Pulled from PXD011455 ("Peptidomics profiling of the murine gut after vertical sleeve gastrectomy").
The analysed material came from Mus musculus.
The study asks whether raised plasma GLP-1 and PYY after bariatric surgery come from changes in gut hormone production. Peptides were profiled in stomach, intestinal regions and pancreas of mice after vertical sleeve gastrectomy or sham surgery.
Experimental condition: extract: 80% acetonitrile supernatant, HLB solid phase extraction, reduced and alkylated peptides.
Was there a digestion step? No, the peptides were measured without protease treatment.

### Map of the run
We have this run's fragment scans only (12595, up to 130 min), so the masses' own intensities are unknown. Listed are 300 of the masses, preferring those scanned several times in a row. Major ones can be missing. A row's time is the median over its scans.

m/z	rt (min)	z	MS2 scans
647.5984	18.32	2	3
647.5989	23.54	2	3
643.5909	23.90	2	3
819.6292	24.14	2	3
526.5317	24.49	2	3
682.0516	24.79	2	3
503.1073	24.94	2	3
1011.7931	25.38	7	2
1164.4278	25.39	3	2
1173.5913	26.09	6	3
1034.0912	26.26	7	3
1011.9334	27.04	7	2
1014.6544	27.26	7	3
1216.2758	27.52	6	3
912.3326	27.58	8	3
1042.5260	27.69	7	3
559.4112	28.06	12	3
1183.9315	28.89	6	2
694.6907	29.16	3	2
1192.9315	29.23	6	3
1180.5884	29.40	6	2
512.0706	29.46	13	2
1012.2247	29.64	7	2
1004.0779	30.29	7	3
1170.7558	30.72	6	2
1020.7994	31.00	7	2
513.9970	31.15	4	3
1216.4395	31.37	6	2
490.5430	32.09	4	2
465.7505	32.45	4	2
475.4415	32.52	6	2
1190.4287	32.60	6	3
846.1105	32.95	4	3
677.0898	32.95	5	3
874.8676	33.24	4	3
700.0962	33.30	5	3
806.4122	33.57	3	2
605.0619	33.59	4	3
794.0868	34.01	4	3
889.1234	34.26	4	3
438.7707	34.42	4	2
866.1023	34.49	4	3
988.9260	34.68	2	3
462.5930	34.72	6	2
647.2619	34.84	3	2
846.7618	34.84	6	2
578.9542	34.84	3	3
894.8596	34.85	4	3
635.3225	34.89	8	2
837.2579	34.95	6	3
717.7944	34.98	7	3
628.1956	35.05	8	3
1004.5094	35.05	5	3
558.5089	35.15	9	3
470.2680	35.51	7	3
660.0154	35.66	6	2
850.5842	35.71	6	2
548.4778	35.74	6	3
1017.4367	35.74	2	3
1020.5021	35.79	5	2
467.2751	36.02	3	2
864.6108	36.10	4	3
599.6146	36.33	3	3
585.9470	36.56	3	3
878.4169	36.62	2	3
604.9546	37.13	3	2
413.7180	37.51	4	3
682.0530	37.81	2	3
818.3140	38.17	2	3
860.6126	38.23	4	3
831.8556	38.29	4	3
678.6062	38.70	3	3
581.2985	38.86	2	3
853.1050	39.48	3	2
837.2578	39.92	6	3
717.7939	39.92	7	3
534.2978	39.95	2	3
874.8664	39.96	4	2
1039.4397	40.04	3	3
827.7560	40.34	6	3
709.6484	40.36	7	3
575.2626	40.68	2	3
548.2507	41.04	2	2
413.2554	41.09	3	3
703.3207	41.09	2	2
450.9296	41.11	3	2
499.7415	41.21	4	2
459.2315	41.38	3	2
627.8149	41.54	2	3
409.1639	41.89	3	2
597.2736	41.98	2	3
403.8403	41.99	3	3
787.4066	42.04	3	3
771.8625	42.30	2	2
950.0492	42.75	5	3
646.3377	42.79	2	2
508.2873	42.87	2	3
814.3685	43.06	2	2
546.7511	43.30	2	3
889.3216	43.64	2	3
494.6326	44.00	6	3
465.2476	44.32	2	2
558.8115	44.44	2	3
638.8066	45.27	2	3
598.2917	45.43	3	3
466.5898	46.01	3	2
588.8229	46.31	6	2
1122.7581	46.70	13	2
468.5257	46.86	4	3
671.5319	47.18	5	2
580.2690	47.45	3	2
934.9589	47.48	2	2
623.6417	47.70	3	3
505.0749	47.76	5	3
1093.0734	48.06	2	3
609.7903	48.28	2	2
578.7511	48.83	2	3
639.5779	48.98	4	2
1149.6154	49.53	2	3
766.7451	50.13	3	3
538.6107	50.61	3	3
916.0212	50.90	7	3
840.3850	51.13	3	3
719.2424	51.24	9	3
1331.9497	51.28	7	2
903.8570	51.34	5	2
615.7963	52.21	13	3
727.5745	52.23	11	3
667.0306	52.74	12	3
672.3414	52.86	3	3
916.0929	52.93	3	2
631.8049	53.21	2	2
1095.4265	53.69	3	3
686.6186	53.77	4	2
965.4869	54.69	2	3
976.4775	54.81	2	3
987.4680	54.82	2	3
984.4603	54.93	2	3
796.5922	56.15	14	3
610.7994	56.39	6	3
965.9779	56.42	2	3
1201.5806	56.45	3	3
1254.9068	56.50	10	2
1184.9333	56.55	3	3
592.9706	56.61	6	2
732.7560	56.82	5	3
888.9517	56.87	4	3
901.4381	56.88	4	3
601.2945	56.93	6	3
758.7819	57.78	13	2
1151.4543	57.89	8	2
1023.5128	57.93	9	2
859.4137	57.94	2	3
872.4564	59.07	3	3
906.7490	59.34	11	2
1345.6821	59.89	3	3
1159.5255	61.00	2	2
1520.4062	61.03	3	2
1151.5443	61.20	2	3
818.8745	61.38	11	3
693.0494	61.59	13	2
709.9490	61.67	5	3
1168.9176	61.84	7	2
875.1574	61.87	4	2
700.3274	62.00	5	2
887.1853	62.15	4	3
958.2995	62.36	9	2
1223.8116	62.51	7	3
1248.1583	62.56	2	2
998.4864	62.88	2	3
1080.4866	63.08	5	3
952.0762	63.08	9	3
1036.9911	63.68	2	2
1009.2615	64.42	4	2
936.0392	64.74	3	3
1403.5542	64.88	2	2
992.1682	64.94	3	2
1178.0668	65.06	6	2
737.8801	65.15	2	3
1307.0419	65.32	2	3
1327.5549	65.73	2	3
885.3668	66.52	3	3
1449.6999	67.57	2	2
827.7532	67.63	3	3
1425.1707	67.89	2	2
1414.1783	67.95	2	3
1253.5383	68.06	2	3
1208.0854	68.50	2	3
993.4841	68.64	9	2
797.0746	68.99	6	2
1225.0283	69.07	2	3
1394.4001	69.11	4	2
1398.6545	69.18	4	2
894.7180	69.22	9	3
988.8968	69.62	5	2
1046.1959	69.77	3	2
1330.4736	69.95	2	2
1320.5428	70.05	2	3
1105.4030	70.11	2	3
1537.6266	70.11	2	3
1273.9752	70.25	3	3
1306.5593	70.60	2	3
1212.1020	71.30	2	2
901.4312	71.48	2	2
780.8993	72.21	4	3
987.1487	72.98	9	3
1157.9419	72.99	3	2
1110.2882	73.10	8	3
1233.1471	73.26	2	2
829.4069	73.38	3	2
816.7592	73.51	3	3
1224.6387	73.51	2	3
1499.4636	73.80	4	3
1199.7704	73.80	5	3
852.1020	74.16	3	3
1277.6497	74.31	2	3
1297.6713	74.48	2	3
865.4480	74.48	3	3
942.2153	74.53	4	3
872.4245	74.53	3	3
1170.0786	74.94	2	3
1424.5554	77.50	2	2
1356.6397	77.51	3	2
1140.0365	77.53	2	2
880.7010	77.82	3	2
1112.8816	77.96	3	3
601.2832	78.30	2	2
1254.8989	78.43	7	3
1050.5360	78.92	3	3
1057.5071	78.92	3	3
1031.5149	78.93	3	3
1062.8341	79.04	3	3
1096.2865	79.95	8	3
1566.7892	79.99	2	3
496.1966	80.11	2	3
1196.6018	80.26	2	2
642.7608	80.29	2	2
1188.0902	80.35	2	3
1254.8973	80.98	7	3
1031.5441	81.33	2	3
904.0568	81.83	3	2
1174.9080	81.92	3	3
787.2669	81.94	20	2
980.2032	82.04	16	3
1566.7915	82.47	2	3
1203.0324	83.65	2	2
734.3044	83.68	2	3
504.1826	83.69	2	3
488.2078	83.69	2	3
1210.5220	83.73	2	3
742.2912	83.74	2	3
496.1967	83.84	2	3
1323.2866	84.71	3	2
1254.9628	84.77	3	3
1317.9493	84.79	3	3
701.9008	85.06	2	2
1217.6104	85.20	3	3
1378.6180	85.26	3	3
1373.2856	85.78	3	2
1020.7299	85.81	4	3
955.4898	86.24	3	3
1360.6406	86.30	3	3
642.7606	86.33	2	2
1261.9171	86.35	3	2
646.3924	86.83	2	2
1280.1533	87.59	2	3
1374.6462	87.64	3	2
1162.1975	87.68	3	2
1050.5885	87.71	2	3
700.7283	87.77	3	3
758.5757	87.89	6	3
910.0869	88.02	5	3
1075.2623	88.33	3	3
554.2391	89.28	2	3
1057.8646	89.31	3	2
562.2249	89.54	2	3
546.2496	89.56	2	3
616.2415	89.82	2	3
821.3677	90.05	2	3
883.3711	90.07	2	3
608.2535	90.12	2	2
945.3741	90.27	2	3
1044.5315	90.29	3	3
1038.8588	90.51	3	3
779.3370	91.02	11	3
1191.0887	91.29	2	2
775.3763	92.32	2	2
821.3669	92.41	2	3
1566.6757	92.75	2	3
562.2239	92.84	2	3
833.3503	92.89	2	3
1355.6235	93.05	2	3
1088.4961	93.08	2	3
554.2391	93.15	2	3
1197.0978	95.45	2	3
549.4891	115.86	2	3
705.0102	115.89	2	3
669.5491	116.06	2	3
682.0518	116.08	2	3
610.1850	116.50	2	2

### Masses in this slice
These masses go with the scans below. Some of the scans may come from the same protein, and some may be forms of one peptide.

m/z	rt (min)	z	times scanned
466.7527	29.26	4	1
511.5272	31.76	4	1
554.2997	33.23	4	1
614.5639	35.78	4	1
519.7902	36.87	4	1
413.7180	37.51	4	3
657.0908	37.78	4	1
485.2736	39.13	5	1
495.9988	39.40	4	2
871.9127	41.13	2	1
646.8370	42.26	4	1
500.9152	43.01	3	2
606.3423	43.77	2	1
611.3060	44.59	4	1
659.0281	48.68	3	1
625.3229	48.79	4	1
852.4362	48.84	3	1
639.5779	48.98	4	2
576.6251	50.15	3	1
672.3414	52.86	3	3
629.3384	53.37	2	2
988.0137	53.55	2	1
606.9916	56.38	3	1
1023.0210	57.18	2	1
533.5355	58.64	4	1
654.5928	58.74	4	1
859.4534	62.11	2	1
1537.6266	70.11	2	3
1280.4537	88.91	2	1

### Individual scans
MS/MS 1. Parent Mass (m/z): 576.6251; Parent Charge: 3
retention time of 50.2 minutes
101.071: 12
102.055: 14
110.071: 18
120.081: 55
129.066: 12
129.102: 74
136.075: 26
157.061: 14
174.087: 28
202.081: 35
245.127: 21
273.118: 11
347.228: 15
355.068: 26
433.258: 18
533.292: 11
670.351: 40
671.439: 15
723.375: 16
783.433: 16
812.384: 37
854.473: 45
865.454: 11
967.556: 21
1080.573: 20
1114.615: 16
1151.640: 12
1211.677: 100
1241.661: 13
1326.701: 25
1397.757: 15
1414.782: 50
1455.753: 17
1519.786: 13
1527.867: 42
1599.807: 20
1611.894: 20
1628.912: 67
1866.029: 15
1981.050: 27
Shortlist:
1) NSAEDPFIAIHADSKL (confident, 99%)
Source protein: Pancreatic alpha-amylase 2a5 (Amy2a5, P00688)
Peaks accounted for: y11 at 1211.677, imm(F) at 120.081, y8 at 854.473, y6 at 670.351, b2 at 202.081, a2 at 174.087, y12 at 1326.701, y9 at 967.556, a3 at 245.127, imm(H) at 110.071, y13 at 1455.753, y7 at 783.433, y10 at 1114.615, y3 at 347.228, imm(E) at 102.055, y5 at 533.292, b3 at 273.118

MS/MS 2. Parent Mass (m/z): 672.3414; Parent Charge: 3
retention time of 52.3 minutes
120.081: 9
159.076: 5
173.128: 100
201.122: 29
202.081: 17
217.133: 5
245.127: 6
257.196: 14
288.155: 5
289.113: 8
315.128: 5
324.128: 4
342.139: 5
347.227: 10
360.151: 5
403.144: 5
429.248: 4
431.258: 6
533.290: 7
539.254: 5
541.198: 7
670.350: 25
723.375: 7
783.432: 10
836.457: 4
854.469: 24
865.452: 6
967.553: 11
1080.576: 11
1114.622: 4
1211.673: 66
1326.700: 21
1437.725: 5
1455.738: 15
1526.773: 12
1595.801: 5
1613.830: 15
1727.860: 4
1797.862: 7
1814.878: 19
Compared with scan 1, the neutral mass is about 287.15 Da heavier. Recurring here: scan 1's y6, y7, y8, y9, y10, y11, y12 and y13.
Shortlist:
1) SISNSAEDPFIAIHADSKL (confident, 99%)
Source protein: Pancreatic alpha-amylase 2a5 (Amy2a5, P00688)
Peaks accounted for: a2 at 173.128, y11 at 1211.673, b2 at 201.122, y6 at 670.350, y8 at 854.469, y12 at 1326.700, y17 at 1814.878, internal SN at 202.081, y13 at 1455.738, y14 at 1526.773, y9 at 967.553, y3 at 347.227, y7 at 783.432, imm(F) at 120.081, internal SNS at 289.113, y17-NH3 at 1797.862, y5 at 533.290, internal PF at 245.127, y15-H2O at 1595.801, y13-H2O at 1437.725, b3 at 288.155, internal DPF at 360.151, internal SAED at 403.144, internal PF-CO at 217.133, internal SA at 159.076, internal HAD at 324.128, y10 at 1114.622, internal PFIA at 429.248, y16 at 1727.860, y8-H2O at 836.457

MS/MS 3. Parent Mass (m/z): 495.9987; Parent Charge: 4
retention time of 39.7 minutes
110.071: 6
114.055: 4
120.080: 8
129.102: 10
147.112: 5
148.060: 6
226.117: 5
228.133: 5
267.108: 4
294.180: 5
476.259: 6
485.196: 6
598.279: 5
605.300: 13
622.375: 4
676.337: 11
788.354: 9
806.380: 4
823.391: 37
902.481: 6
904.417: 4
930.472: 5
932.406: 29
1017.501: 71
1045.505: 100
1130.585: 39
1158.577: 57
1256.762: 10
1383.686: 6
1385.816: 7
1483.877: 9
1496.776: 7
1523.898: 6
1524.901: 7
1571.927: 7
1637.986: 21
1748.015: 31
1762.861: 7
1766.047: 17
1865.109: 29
Shortlist:
1) DRSASRDSGLLPQIHEAE (probable, 90%)
Source protein: CUB and zona pellucida-like domain-containing protein 1 (Cuzd1, P70412)
Peaks accounted for: b10 at 1045.505, a10 at 1017.501, b11 at 1158.577, a11 at 1130.585, y7 at 823.391, b9 at 932.406, internal PQIHE at 605.300, internal PQIHEA at 676.337, b7 at 788.354, b14 at 1496.776, b16 at 1762.861, y4 at 485.196, imm(H) at 110.071, internal PQIH at 476.259, b13 at 1383.686, y1 at 148.060, y5 at 598.279, internal PQ at 226.117, a9 at 904.417, internal HE at 267.108

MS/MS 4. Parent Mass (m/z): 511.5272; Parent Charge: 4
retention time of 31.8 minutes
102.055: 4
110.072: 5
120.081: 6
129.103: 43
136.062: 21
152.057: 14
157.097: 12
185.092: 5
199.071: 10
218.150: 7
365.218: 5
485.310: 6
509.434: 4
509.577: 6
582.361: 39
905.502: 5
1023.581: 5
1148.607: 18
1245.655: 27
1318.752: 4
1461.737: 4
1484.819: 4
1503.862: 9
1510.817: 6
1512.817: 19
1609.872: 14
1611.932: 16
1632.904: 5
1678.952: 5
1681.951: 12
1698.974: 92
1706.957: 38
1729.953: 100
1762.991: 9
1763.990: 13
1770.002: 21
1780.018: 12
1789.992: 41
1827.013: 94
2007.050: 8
Shortlist:
1) [Acetyl]-SSPPEGKLETKAGHPPAVKA (probable, 90%)
Source protein: Death-associated protein 1 (Dap, Q91XC8)
Peaks accounted for: y17 at 1729.953, y18 at 1827.013, y6 at 582.361, b2-H2O at 199.071, y15 at 1503.862, y2 at 218.150, y5 at 485.310, y18-NH3^2 at 905.502, imm(H) at 110.072, internal PPAV at 365.218, y16 at 1632.904, y13 at 1318.752, b14 at 1461.737, a1 at 102.055

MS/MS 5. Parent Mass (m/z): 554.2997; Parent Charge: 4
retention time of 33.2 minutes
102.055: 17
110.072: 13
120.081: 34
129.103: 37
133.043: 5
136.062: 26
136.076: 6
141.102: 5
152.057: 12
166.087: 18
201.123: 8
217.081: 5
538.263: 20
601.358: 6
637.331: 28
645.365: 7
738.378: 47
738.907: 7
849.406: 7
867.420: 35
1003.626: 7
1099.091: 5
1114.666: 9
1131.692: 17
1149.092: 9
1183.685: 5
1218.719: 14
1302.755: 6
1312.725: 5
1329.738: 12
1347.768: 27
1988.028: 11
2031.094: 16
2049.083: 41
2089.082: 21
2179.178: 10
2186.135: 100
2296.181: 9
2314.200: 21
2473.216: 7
Shortlist:
1) KKTKEKFLQSEETVRESF (confident, 99%)
Source protein: Seminal vesicle secretory protein 4 (Svs4, P18419)
Peaks accounted for: y6 at 738.378, b17 at 2049.083, b2^2 at 129.103, y7 at 867.420, imm(F) at 120.081, y5 at 637.331, b11 at 1347.768, y4 at 538.263, y1 at 166.087, imm(E) at 102.055, b9 at 1131.692, b17-H2O at 2031.094, b10 at 1218.719, b9-NH3 at 1114.666, internal TV at 201.123, b12^2 at 738.907, y7-H2O at 849.406, b8 at 1003.626, b10-NH3^2 at 601.358, internal SE at 217.081

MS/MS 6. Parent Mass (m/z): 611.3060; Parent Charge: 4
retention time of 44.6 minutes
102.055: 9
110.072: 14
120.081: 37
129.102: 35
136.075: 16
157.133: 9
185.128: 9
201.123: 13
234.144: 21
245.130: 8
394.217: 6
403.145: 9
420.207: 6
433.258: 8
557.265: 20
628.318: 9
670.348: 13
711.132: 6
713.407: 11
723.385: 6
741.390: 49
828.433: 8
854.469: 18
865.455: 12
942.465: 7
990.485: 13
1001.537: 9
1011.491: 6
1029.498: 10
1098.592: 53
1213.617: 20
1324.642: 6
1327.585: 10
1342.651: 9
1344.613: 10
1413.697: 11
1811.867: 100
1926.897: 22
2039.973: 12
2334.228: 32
Shortlist:
1) GKAHFSISNSAEDPFIAIHADSK (confident, 99%)
Source protein: Pancreatic alpha-amylase 2a5 (Amy2a5, P00688)
Peaks accounted for: y10 at 1098.592, b3-H2O^2 at 120.081, y1-H2O at 129.102, y2 at 234.144, y5 at 557.265, y11 at 1213.617, y8 at 854.469, imm(H) at 110.072, internal SI at 201.123, y6 at 670.348, y13 at 1413.697, b13 at 1344.613, b10 at 1029.498, b13-NH3 at 1327.585, y9 at 1001.537, internal IA-CO at 157.133, b6 at 628.318, internal SAED at 403.145, imm(E) at 102.055, internal IA at 185.128, y12 at 1342.651, b8 at 828.433, internal PF at 245.130, y4 at 420.207, y12-H2O at 1324.642, b7-H2O at 723.385, b10-H2O at 1011.491, b4 at 394.217

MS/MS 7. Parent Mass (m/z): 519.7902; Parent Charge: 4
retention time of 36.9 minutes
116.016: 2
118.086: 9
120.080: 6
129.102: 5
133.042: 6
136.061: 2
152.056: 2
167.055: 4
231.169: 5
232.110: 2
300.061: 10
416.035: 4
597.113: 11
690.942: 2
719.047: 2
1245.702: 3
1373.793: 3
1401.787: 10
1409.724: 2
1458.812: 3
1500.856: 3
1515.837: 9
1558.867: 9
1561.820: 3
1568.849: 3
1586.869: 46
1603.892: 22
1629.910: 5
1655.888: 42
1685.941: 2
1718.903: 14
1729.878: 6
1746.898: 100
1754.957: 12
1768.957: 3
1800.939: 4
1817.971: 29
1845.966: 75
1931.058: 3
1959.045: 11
Shortlist:
1) FSRRAEEKIKGVGGAC[Carbamidomethyl]VLV (confident, 99%)
Source protein: Large ribosomal subunit protein uL15 (Rpl27a, P14115)
Peaks accounted for: b16 at 1746.898, b17 at 1845.966, b15 at 1586.869, a17 at 1817.971, a16 at 1718.903, b18 at 1959.045, b12 at 1401.787, b14 at 1515.837, y1 at 118.086, a15 at 1558.867, b16-NH3 at 1729.878, imm(C(cam)) at 133.042, imm(F) at 120.080, y2 at 231.169, a18 at 1931.058, b15-H2O at 1568.849, b10 at 1245.702, a12 at 1373.793, b13 at 1458.812, y16 at 1685.941

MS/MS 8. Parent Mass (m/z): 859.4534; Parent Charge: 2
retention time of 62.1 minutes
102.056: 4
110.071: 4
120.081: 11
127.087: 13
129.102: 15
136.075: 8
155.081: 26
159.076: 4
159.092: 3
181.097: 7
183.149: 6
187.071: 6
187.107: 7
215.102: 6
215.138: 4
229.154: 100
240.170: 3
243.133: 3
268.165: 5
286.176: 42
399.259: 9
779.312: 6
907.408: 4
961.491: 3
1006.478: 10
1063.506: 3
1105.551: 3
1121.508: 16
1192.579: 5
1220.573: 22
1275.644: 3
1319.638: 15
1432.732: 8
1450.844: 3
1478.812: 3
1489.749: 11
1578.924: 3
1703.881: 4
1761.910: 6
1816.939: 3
Shortlist:
1) DVGSYQEKVDVVLGPI (confident, 99%)
Source protein: Scavenger receptor cysteine-rich domain-containing protein DMBT1 (Dmbt1, Q60997)
Peaks accounted for: y2 at 229.154, y3 at 286.176, internal GP at 155.081, b11 at 1220.573, b10 at 1121.508, b12 at 1319.638, internal GP-CO at 127.087, b14 at 1489.749, b9 at 1006.478, y4 at 399.259, b13 at 1432.732, imm(Y) at 136.075, a2 at 187.107, b7 at 779.312, b2 at 215.102, a11 at 1192.579, y3-H2O at 268.165, imm(E) at 102.056, b8 at 907.408

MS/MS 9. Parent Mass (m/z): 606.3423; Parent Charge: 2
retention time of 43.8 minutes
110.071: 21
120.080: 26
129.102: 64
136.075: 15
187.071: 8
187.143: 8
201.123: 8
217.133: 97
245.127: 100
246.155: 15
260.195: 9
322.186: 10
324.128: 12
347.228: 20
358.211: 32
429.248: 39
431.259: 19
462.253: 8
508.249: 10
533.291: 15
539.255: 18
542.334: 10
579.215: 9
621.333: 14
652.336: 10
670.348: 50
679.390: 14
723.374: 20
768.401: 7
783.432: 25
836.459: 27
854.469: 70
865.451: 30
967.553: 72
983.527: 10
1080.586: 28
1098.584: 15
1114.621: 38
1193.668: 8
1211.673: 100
Compared with scan 1, this peptide measures about 516.18 Da lighter. The peaks in common include that scan's y3, y5, y6, y7, y8, y9 and y10.
Shortlist:
1) PFIAIHADSKL (confident, 99%)
Source protein: Pancreatic alpha-amylase 2a5 (Amy2a5, P00688)
Peaks accounted for: b2 at 245.127, parent at 1211.673, a2 at 217.133, y9 at 967.553, y8 at 854.469, y6 at 670.348, b4 at 429.248, y10 at 1114.621, b3 at 358.211, b8 at 865.451, b10 at 1080.586, y8-H2O at 836.459, imm(F) at 120.080, y7 at 783.432, imm(H) at 110.071, y3 at 347.228, y5 at 533.291, b6 at 679.390, internal HAD at 324.128, internal AIH at 322.186, b5 at 542.334, y6-H2O at 652.336, y2 at 260.195, internal AD at 187.071, y4 at 462.253

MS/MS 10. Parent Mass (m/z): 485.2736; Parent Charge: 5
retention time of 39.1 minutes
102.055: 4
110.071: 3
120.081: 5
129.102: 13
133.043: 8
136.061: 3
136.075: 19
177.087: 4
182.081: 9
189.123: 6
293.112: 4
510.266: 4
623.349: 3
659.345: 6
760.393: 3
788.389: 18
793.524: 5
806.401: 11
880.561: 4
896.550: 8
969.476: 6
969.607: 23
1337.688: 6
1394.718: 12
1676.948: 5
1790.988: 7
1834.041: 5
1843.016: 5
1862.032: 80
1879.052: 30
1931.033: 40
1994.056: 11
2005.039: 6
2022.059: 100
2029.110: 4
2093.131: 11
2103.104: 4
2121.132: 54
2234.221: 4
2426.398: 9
Shortlist:
1) KFFSRRAEEKIKGVGGAC[Carbamidomethyl]VLVA (probable, 90%)
Source protein: Large ribosomal subunit protein uL15 (Rpl27a, P14115)
Peaks accounted for: b18 at 2022.059, b17 at 1862.032, b19 at 2121.132, a18 at 1994.056, a19 at 2093.131, imm(C(cam)) at 133.043, b16 at 1790.988, y2 at 189.123, b18-NH3 at 2005.039, b14 at 1676.948, imm(F) at 120.081, a17 at 1834.041, b4 at 510.266, b19-H2O at 2103.104, imm(E) at 102.055, b20 at 2234.221

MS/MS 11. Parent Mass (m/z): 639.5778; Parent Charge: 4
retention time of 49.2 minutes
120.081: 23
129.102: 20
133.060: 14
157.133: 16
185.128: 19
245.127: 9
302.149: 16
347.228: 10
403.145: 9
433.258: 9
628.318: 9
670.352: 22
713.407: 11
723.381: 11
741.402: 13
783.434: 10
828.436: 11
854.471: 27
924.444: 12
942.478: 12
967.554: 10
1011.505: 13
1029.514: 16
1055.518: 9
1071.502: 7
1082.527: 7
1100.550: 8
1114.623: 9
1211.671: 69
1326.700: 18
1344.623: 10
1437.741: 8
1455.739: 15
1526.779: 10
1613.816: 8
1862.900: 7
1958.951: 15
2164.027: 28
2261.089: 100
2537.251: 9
Against scan 6, the neutral mass is about 113.09 Da heavier. The peaks in common include that scan's b6, b8, b10 and b13. Shifted by that mass: scan 6's y2 to 347.228 (y3 here), y5 to 670.352 (y6 here), y6 to 783.434 (y7 here), y8 to 967.554 (y9 here), y9 to 1114.623 (y10 here).
Shortlist:
1) GKAHFSISNSAEDPFIAIHADSKL (confident, 98%)
Source protein: Pancreatic alpha-amylase 2a5 (Amy2a5, P00688)
Peaks accounted for: y11 at 1211.671, y8 at 854.471, b3-H2O^2 at 120.081, y6 at 670.352, internal IA at 185.128, y12 at 1326.700, b10 at 1029.514, internal IA-CO at 157.133, y13 at 1455.739, b10-H2O at 1011.505, b7 at 741.402, b9 at 942.478, b8 at 828.436, a7 at 713.407, y3 at 347.228, y7 at 783.434, y14 at 1526.779, b13 at 1344.623, y9 at 967.554, internal PF at 245.127, y10 at 1114.623, internal SAED at 403.145, b6 at 628.318, b11 at 1100.550, y15 at 1613.816, y13-H2O at 1437.741, b11-H2O at 1082.527

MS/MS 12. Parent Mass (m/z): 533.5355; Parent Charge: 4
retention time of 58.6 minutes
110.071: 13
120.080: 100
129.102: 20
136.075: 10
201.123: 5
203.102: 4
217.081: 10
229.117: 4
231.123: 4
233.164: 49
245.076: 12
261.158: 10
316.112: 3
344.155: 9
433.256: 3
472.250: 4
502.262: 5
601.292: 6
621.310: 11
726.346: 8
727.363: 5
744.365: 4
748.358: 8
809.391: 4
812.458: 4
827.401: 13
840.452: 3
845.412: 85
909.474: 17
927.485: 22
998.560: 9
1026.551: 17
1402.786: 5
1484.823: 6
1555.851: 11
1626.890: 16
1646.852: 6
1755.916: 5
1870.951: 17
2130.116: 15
Shortlist:
1) FLDEAAARLLSVPFEKHST (confident, 99%)
Source protein: 6-phosphogluconolactonase (Pgls, Q9CQ60)
Peaks accounted for: imm(F) at 120.080, y7 at 845.412, a2 at 233.164, y17 at 1870.951, y15 at 1626.890, y7-H2O at 827.401, imm(H) at 110.071, internal DE at 245.076, y14 at 1555.851, b2 at 261.158, internal DE-CO at 217.081, y3 at 344.155, y6 at 748.358, y5 at 601.292, y13 at 1484.823, y16 at 1755.916, internal PFEK at 502.262, internal LS at 201.123, internal LD at 229.117, y4 at 472.250, internal DEA at 316.112

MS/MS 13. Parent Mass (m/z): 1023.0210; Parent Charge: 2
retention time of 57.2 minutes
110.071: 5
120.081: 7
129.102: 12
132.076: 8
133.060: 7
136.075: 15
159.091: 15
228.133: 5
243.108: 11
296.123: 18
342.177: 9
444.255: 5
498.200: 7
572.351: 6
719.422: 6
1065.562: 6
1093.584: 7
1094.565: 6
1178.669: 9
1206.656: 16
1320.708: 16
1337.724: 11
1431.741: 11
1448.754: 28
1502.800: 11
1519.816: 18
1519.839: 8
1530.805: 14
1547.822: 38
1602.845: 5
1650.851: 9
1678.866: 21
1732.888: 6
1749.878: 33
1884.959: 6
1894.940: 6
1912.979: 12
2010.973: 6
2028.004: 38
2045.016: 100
Shortlist:
1) TRVSKFSTWINQVMAYN (confident, 99%)
Source protein: Chymopasin (Ctrl, Q9ER05)
Peaks accounted for: parent at 2045.016, b13 at 1547.822, b15 at 1749.878, b12 at 1448.754, b14 at 1678.866, y2 at 296.123, b10 at 1206.656, b11 at 1320.708, imm(Y) at 136.075, imm(W) at 159.091, b13-NH3 at 1530.805, b16 at 1912.979, internal NQ at 243.108, b12-NH3 at 1431.741, a10 at 1178.669, internal NQV at 342.177, a13 at 1519.839, y4 at 498.200, b9 at 1093.584, y1 at 133.060, imm(F) at 120.081, b5 at 572.351, b6 at 719.422, b16-H2O at 1894.940, b15-NH3 at 1732.888, b4 at 444.255, internal IN at 228.133

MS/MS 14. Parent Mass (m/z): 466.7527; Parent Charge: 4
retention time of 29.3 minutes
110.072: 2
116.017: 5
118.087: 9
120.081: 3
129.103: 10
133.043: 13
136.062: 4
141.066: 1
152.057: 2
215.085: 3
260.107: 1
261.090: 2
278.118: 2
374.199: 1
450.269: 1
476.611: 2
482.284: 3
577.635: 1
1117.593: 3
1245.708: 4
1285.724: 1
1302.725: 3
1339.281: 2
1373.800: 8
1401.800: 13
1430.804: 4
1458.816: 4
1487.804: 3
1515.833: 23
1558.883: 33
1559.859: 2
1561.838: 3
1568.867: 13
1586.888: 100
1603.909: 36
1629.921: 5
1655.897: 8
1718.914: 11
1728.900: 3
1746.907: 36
Relative to scan 7, the neutral mass is about 212.15 Da lighter. Shared peaks include that scan's b10, b12, b13, b14, b15, b16 and y1.
Shortlist:
1) FSRRAEEKIKGVGGAC[Carbamidomethyl]V (confident, 99%)
Source protein: Large ribosomal subunit protein uL15 (Rpl27a, P14115)
Peaks accounted for: b15 at 1586.888, b16 at 1746.907, a15 at 1558.883, b14 at 1515.833, imm(C(cam)) at 133.043, b12 at 1401.800, b15-H2O at 1568.867, a16 at 1718.914, y1 at 118.087, a12 at 1373.800, b13 at 1458.816, b10 at 1245.708, b16-H2O at 1728.900, b11 at 1302.725, b9 at 1117.593, imm(F) at 120.081, y2 at 278.118, b11-NH3 at 1285.724, y2-H2O at 260.107, b6^2 at 374.199

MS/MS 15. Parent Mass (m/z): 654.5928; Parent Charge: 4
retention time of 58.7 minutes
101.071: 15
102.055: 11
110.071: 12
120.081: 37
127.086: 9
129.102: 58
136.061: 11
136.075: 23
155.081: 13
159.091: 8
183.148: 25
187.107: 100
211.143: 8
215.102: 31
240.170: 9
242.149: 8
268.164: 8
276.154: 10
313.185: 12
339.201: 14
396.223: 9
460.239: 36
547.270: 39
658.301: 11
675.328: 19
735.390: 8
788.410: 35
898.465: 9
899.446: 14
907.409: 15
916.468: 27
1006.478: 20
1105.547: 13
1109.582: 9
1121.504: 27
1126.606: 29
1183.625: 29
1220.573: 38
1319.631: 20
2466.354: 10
Relative to scan 8, this peptide measures about 897.45 Da heavier. The peaks in common include scan 8's b2, b8, b9, b10, b11 and b12. Shifted by that mass: scan 8's y2 to 1126.606 (y10 here), y3 to 1183.625 (y11 here).
Shortlist:
1) DVGSYQEKVDVVLGPIQLQSPSKE (confident, 99%)
Source protein: Scavenger receptor cysteine-rich domain-containing protein DMBT1 (Dmbt1, Q60997)
Peaks accounted for: a2 at 187.107, y5 at 547.270, b11 at 1220.573, y4 at 460.239, y7 at 788.410, b2 at 215.102, y10 at 1126.606, y11 at 1183.625, y8 at 916.468, b10 at 1121.504, internal PI-CO at 183.148, imm(Y) at 136.075, b9 at 1006.478, b12 at 1319.631, y6 at 675.328, b8 at 907.409, imm(Q) at 101.071, y8-NH3 at 899.446, internal PIQ at 339.201, internal GP at 155.081, internal PSK at 313.185, y6-NH3 at 658.301, imm(E) at 102.055, y2 at 276.154, internal GP-CO at 127.086, y8-H2O at 898.465, internal GPIQ at 396.223, y10-NH3 at 1109.582, internal PI at 211.143, internal LGP at 268.164, internal IQ at 242.149

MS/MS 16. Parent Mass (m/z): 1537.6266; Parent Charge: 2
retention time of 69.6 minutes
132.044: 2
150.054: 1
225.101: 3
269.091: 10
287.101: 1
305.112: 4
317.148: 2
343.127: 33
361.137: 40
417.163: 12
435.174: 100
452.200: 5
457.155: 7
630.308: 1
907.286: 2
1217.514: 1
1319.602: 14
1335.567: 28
Shortlist: not identified

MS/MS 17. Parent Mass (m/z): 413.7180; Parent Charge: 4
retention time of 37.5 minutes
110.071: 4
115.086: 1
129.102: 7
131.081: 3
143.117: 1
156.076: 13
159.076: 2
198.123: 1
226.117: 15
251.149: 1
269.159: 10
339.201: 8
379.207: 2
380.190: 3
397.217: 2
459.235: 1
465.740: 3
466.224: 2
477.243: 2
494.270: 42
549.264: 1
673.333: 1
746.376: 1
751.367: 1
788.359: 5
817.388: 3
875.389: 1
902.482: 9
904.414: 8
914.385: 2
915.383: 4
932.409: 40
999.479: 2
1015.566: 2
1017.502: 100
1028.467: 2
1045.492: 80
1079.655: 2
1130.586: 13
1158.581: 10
Compared with scan 3, the neutral mass is about 329.12 Da lighter. Recurring here: scan 3's b7, b9, b10 and b11. Shifted by that mass: scan 3's y4 to 156.076 (y1 here), y5 to 269.159 (y2 here), y7 to 494.270 (y4 here).
Shortlist:
1) DRSASRDSGLLPQIH (confident, 99%)
Source protein: CUB and zona pellucida-like domain-containing protein 1 (Cuzd1, P70412)
Peaks accounted for: a10 at 1017.502, b10 at 1045.492, y4 at 494.270, b9 at 932.409, internal PQ at 226.117, a11 at 1130.586, y1 at 156.076, y2 at 269.159, b11 at 1158.581, internal LPQ at 339.201, a9 at 904.414, b7 at 788.359, imm(H) at 110.071, b9-NH3 at 915.383, y3-NH3 at 380.190, internal SA-CO at 131.081, y3 at 397.217, y10^3 at 379.207, b10-NH3 at 1028.467, y4-NH3 at 477.243, internal SA at 159.076, b8 at 875.389, b6 at 673.333, y2-H2O at 251.149, internal PQ-CO at 198.123

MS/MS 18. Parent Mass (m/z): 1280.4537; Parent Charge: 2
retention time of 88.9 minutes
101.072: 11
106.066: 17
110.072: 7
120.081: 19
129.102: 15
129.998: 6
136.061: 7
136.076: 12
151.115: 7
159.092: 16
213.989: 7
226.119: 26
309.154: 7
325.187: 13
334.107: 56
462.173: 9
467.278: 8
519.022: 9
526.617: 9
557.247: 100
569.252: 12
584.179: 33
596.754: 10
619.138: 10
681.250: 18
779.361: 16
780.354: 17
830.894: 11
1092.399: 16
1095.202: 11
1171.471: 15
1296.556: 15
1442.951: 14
Shortlist: not identified

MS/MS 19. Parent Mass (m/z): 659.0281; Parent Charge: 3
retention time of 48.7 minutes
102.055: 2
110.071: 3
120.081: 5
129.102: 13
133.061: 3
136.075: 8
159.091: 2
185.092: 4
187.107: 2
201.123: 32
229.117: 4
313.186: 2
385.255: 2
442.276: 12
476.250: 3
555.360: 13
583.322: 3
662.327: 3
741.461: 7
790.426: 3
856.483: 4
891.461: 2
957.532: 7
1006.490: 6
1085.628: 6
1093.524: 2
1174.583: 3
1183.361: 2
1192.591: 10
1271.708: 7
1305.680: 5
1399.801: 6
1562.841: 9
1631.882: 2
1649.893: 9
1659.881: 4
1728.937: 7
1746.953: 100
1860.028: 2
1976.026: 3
Shortlist:
1) DIPSYKWKTDSVIGPIR (confident, 99%)
Source protein: CUB and zona pellucida-like domain-containing protein 1 (Cuzd1, P70412)
Peaks accounted for: y15 at 1746.953, a2 at 201.123, y5 at 555.360, y4 at 442.276, y14 at 1649.893, imm(Y) at 136.075, y11 at 1271.708, y15-H2O at 1728.937, y9 at 957.532, y7 at 741.461, y10 at 1085.628, y12 at 1399.801, y8 at 856.483, internal PS at 185.092, b2 at 229.117, internal PSYK at 476.250, internal PSYKWK at 790.426, internal PSYKW at 662.327, y3 at 385.255, imm(W) at 159.091, internal SV at 187.107, y14-H2O at 1631.882, y16 at 1860.028

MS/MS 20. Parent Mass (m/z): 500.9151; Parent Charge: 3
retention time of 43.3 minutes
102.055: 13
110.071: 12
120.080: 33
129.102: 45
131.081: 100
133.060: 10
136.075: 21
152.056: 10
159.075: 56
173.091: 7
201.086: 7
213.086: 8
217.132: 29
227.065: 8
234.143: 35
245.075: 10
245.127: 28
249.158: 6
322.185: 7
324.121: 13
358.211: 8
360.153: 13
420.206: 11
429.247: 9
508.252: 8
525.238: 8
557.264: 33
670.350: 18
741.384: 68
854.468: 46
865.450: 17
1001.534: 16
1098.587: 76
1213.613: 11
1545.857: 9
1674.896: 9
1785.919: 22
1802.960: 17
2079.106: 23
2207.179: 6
Compared with scan 6, the neutral mass is about 941.47 Da lighter. Shared peaks include scan 6's y2, y4, y5, y6, y8, y9, y10 and y11.
Shortlist:
1) SAEDPFIAIHADSK (confident, 99%)
Source protein: Pancreatic alpha-amylase 2a5 (Amy2a5, P00688)
Peaks accounted for: a2 at 131.081, y10 at 1098.587, y7 at 741.384, b2 at 159.075, y8 at 854.468, y1-H2O at 129.102, y2 at 234.143, imm(F) at 120.080, y5 at 557.264, internal PF-CO at 217.132, internal PF at 245.127, y6 at 670.350, y9 at 1001.534, imm(E) at 102.055, internal DPF at 360.153, imm(H) at 110.071, y4 at 420.206, y11 at 1213.613, internal ED at 245.075, internal PFIA at 429.247, internal PFI at 358.211, internal ED-H2O at 227.065, internal DP at 213.086, internal AIH at 322.185, internal AE at 201.086, internal AE-CO at 173.091

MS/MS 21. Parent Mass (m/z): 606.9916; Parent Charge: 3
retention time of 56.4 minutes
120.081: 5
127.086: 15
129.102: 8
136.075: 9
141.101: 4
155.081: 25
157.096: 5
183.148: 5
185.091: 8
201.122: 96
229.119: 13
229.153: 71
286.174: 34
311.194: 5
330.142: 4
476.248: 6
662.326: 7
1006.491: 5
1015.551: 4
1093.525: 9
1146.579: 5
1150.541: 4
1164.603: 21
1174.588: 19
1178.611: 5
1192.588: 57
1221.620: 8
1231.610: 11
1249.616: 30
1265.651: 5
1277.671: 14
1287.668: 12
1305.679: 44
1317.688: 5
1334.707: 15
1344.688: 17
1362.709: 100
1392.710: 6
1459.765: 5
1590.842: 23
Shortlist:
1) DIPSYKWKTDSVIGPI (possible, 60%)
Source protein: CUB and zona pellucida-like domain-containing protein 1 (Cuzd1, P70412), if the peptide is right
Peaks accounted for: a2 at 201.122, y2 at 229.153, y3 at 286.174, b14 at 1590.842, b2 at 229.119, imm(Y) at 136.075, internal PSYKW at 662.326, internal PSYK at 476.248

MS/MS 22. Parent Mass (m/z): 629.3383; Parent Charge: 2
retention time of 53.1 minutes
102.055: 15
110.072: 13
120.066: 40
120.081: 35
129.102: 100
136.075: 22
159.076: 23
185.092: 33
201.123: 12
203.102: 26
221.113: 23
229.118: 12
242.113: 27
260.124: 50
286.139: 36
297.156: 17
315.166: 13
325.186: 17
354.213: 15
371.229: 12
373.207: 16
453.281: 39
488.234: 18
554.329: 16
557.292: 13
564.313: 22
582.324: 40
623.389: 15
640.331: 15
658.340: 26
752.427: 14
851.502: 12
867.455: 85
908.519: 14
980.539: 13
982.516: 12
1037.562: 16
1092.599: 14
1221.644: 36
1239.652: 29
Shortlist:
1) [Acetyl]-SKGPAVGIDLGTT (confident, 99%)
Source protein: Heat shock cognate 71 kDa protein (Hspa8, P63017)
Peaks accounted for: b9 at 867.455, y3-H2O at 260.124, y1 at 120.066, b6 at 582.324, internal GID at 286.139, y2-H2O at 203.102, y7-H2O at 658.340, y2 at 221.113, internal GT at 159.076, b6-H2O at 564.313, y5-H2O at 488.234, internal GPAV at 325.186, b3-H2O at 297.156, y4-H2O at 373.207, a6 at 554.329, b11 at 1037.562, a1 at 102.055, internal KGPA at 354.213, b8 at 752.427, b3 at 315.166, b10 at 980.539, internal ID at 229.118, internal ID-CO at 201.123, y11-H2O at 982.516

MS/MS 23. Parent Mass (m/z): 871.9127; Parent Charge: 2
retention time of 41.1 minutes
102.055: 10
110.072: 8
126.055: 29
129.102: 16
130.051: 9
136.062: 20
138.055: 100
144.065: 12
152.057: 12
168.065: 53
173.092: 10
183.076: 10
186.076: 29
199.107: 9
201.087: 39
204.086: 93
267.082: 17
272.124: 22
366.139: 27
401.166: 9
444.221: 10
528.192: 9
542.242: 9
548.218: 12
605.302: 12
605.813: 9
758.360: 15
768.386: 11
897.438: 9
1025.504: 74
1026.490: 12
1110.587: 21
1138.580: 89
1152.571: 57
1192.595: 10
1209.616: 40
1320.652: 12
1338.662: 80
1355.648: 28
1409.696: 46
Shortlist:
1) SAERPLNEQIAEAEAD (confident, 99%)
Source protein: Secretogranin-3 (Scg3, P47867)
Peaks accounted for: b10 at 1138.580, b12 at 1338.662, b9 at 1025.504, b13 at 1409.696, b11 at 1209.616, internal AEA at 272.124, a10 at 1110.587, b12-H2O at 1320.652, b4 at 444.221, imm(E) at 102.055, b11-NH3 at 1192.595, b8 at 897.438, internal AEAE at 401.166

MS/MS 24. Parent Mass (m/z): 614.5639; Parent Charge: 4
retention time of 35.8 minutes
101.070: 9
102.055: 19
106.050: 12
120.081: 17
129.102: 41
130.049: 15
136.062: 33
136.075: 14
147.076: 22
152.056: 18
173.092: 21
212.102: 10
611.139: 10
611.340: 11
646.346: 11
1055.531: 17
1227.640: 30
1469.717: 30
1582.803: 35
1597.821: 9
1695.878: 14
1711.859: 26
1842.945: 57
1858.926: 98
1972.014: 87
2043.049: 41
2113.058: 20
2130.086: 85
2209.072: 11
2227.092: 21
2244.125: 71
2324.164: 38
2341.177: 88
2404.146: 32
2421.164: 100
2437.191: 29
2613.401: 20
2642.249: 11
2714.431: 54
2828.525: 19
Shortlist:
1) NPNSAIFGGARPREEVVQKEQE (probable, 90%)
Source protein: Eukaryotic translation initiation factor 4H (Eif4h, Q9WUK2)
Peaks accounted for: y16 at 1858.926, y21 at 2341.177, y17 at 1972.014, y19 at 2130.086, y20 at 2244.125, y18 at 2043.049, y21-NH3 at 2324.164, y15 at 1711.859, y20-NH3 at 2227.092, y19-NH3 at 2113.058, imm(E) at 102.055, imm(F) at 120.081, y1-H2O at 130.049, b2 at 212.102, y13 at 1597.821, imm(Q) at 101.070

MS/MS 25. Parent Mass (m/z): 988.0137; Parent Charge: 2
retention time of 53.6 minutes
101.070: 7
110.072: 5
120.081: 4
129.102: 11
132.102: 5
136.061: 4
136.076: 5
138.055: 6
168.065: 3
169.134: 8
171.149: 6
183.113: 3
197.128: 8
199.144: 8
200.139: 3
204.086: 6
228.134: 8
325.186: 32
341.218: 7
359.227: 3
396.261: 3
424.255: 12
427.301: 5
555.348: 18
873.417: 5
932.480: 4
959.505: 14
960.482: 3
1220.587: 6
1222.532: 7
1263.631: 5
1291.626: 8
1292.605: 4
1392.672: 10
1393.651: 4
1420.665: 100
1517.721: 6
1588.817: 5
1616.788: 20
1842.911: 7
Shortlist:
1) VVLGEYDRSSNAEPVQVL (probable, 90%)
Source protein: Chymopasin (Ctrl, Q9ER05)
Peaks accounted for: b13 at 1420.665, internal PVQ at 325.186, b15 at 1616.788, y5 at 555.348, internal PVQV at 424.255, a13 at 1392.672, b12 at 1291.626, internal PV at 197.128, b2 at 199.144, internal VQ at 228.134, internal PV-CO at 169.134, y3-H2O at 341.218, imm(Q) at 101.070, b14 at 1517.721, b11 at 1220.587, a2 at 171.149, y1 at 132.102, a12 at 1263.631, imm(Y) at 136.076, b8 at 932.480, y3 at 359.227, internal VQ-CO at 200.139

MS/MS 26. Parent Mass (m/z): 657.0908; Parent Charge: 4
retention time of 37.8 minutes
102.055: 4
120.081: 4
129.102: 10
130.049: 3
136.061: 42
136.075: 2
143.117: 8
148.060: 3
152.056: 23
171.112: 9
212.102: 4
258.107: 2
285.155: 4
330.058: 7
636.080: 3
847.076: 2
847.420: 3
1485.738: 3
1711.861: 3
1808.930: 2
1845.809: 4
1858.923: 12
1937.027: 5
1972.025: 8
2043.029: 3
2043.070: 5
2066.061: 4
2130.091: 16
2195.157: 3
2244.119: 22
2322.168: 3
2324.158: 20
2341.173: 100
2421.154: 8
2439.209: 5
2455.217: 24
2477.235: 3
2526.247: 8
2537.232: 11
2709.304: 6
Compared with scan 24, this peptide measures about 170.11 Da heavier. Recurring here: scan 24's y15, y16, y17, y18, y19, y20 and y21.
Shortlist:
1) VANPNSAIFGGARPREEVVQKEQE (probable, 90%)
Source protein: Eukaryotic translation initiation factor 4H (Eif4h, Q9WUK2)
Peaks accounted for: y21 at 2341.173, y22 at 2455.217, y20 at 2244.119, y21-NH3 at 2324.158, y19 at 2130.091, y16 at 1858.923, b2 at 171.112, y17 at 1972.025, a2 at 143.117, y23 at 2526.247, y18 at 2043.070, imm(F) at 120.081, imm(E) at 102.055, internal NP at 212.102, b3 at 285.155, y1 at 148.060, y15 at 1711.861, y1-H2O at 130.049, y15-H2O^2 at 847.420, y2-H2O at 258.107

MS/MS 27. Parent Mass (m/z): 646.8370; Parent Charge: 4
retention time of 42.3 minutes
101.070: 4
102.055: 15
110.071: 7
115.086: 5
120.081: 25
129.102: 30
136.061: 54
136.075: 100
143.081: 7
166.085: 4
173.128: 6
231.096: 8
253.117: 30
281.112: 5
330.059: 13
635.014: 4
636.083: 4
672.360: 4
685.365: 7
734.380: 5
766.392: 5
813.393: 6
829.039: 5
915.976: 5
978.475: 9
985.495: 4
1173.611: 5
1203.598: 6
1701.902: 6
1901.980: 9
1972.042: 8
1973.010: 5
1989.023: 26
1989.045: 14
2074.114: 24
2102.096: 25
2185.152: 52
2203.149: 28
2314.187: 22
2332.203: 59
Shortlist:
1) KGQKVGEFSGANKEKLEASITEYA (probable, 90%)
Source protein: Thioredoxin (Txn, P10639)
Peaks accounted for: imm(Y) at 136.075, b22 at 2332.203, b21-H2O at 2185.152, y2 at 253.117, b21 at 2203.149, b20 at 2102.096, imm(F) at 120.081, a20 at 2074.114, b22-H2O at 2314.187, imm(E) at 102.055, b19 at 1989.045, y9-H2O at 978.475, b18 at 1901.980, internal TE at 231.096, b12 at 1203.598, b16 at 1701.902, b17^2 at 915.976, imm(Q) at 101.070

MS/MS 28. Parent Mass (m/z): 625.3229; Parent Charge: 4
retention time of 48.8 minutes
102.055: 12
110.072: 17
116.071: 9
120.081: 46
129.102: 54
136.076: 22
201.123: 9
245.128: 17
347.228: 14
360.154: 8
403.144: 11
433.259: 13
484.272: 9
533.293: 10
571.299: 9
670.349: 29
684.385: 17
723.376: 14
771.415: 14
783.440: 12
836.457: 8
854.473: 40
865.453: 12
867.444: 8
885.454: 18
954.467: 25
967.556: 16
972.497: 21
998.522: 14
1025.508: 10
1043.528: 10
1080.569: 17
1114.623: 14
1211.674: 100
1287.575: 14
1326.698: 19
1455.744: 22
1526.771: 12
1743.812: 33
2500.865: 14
Relative to scan 11, this peptide measures about 57.02 Da lighter. Shared peaks include scan 11's y7, y8, y9, y10, y11, y12, y13 and y14. Moved by the same mass: that scan's b6 to 571.299 (b5 here), b7 to 684.385 (b6 here), b8 to 771.415 (b7 here), b9 to 885.454 (b8 here), b10 to 972.497 (b9 here).
Shortlist:
1) KAHFSISNSAEDPFIAIHADSKL (confident, 99%)
Source protein: Pancreatic alpha-amylase 2a5 (Amy2a5, P00688)
Peaks accounted for: y11 at 1211.674, imm(F) at 120.081, y8 at 854.473, y6 at 670.349, b9-H2O at 954.467, y13 at 1455.744, b9 at 972.497, y12 at 1326.698, b8 at 885.454, imm(H) at 110.072, b6 at 684.385, internal PF at 245.128, y9 at 967.556, b7 at 771.415, y3 at 347.228, y10 at 1114.623, b12 at 1287.575, y7 at 783.440, y14 at 1526.771, imm(E) at 102.055, internal SAED at 403.144, b10-H2O at 1025.508, y5 at 533.293, b10 at 1043.528, internal SI at 201.123, b4 at 484.272, b5 at 571.299, internal DPF at 360.154, b8-H2O at 867.444, y8-H2O at 836.457

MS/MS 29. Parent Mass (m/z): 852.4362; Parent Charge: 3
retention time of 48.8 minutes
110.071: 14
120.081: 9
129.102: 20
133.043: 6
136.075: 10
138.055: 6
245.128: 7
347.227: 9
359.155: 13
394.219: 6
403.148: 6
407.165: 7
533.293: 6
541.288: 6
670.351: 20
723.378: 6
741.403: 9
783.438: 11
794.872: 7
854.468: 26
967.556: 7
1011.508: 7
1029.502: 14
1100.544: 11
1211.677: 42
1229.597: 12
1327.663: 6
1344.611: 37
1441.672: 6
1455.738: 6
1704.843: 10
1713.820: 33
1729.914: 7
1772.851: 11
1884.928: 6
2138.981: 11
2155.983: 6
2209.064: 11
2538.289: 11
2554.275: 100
Same neutral mass as scan 11, at another charge and at about the same time. The peaks in common include that scan's b13, y3, y6, y7, y8, y9, y11 and y13.
Shortlist:
1) GKAHFSISNSAEDPFIAIHADSKL (confident, 98%)
Source protein: Pancreatic alpha-amylase 2a5 (Amy2a5, P00688)
Peaks accounted for: y11 at 1211.677, b13 at 1344.611, y8 at 854.468, y6 at 670.351, imm(H) at 110.071, b10 at 1029.502, b12 at 1229.597, b17 at 1772.851, b21 at 2209.064, y7 at 783.438, b11 at 1100.544, y3 at 347.227, b7 at 741.403, b3-H2O^2 at 120.081, internal PF at 245.128, b10-H2O at 1011.508, y9 at 967.556, b15^2 at 794.872, b14 at 1441.672, b5 at 541.288, internal SAED at 403.148, y13 at 1455.738, y5 at 533.293, b4 at 394.219

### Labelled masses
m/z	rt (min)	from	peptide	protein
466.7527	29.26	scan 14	FSRRAEEKIKGVGGAC[Carbamidomethyl]V	Rpl27a
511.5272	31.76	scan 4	[Acetyl]-SSPPEGKLETKAGHPPAVKA	Dap
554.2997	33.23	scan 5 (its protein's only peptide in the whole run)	KKTKEKFLQSEETVRESF	Svs4 (rests on one peptide)
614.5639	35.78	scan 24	NPNSAIFGGARPREEVVQKEQE	Eif4h
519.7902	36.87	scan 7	FSRRAEEKIKGVGGAC[Carbamidomethyl]VLV	Rpl27a
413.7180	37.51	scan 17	DRSASRDSGLLPQIH	Cuzd1
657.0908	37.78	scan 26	VANPNSAIFGGARPREEVVQKEQE	Eif4h
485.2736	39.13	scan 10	KFFSRRAEEKIKGVGGAC[Carbamidomethyl]VLVA	Rpl27a
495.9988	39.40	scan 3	DRSASRDSGLLPQIHEAE	Cuzd1
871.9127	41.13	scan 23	SAERPLNEQIAEAEAD	Scg3
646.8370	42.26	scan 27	KGQKVGEFSGANKEKLEASITEYA	Txn
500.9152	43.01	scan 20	SAEDPFIAIHADSK	Amy2a5
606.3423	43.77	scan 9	PFIAIHADSKL	Amy2a5
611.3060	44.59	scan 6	GKAHFSISNSAEDPFIAIHADSK	Amy2a5
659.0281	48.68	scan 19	DIPSYKWKTDSVIGPIR	Cuzd1
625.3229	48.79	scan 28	KAHFSISNSAEDPFIAIHADSKL	Amy2a5
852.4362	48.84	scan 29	GKAHFSISNSAEDPFIAIHADSKL	Amy2a5
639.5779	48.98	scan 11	GKAHFSISNSAEDPFIAIHADSKL	Amy2a5
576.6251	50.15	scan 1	NSAEDPFIAIHADSKL	Amy2a5
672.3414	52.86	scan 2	SISNSAEDPFIAIHADSKL	Amy2a5
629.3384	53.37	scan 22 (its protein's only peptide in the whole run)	[Acetyl]-SKGPAVGIDLGTT	Hspa8 (rests on one peptide)
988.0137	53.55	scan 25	VVLGEYDRSSNAEPVQVL	Ctrl
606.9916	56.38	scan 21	DIPSYKWKTDSVIGPI (uncertain)	Cuzd1, if the peptide is right
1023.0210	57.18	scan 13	TRVSKFSTWINQVMAYN	Ctrl
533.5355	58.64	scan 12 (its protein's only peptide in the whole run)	FLDEAAARLLSVPFEKHST	Pgls (rests on one peptide)
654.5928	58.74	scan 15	DVGSYQEKVDVVLGPIQLQSPSKE	Dmbt1
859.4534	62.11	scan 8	DVGSYQEKVDVVLGPI	Dmbt1
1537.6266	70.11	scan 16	not assigned	-
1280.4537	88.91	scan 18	not assigned	-

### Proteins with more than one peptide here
- Scans 1, 2, 6, 9, 11, 20, 28 and 29: 7 peptides of Pancreatic alpha-amylase 2a5 (Amy2a5, P00688). These scans cover residues 485-508 of its 508 residues.
- Scans 3, 17 and 19: 3 peptides of CUB and zona pellucida-like domain-containing protein 1 (Cuzd1, P70412). These scans cover residues 523-539 and 543-560 of its 607 residues. Scan 21 may belong here too.
- Scans 7, 10 and 14: 3 peptides of Large ribosomal subunit protein uL15 (Rpl27a, P14115). These scans cover residues 127-148 of its 148 residues.
- Scans 8 and 15: 2 peptides of Scavenger receptor cysteine-rich domain-containing protein DMBT1 (Dmbt1, Q60997). These scans cover residues 2003-2026 of its 2085 residues.
- Scans 13 and 25: 2 peptides of Chymopasin (Ctrl, Q9ER05). These scans cover residues 85-102 and 248-264 of its 264 residues.
- Scans 24 and 26: 2 peptides of Eukaryotic translation initiation factor 4H (Eif4h, Q9WUK2). These scans cover residues 225-248 of its 248 residues.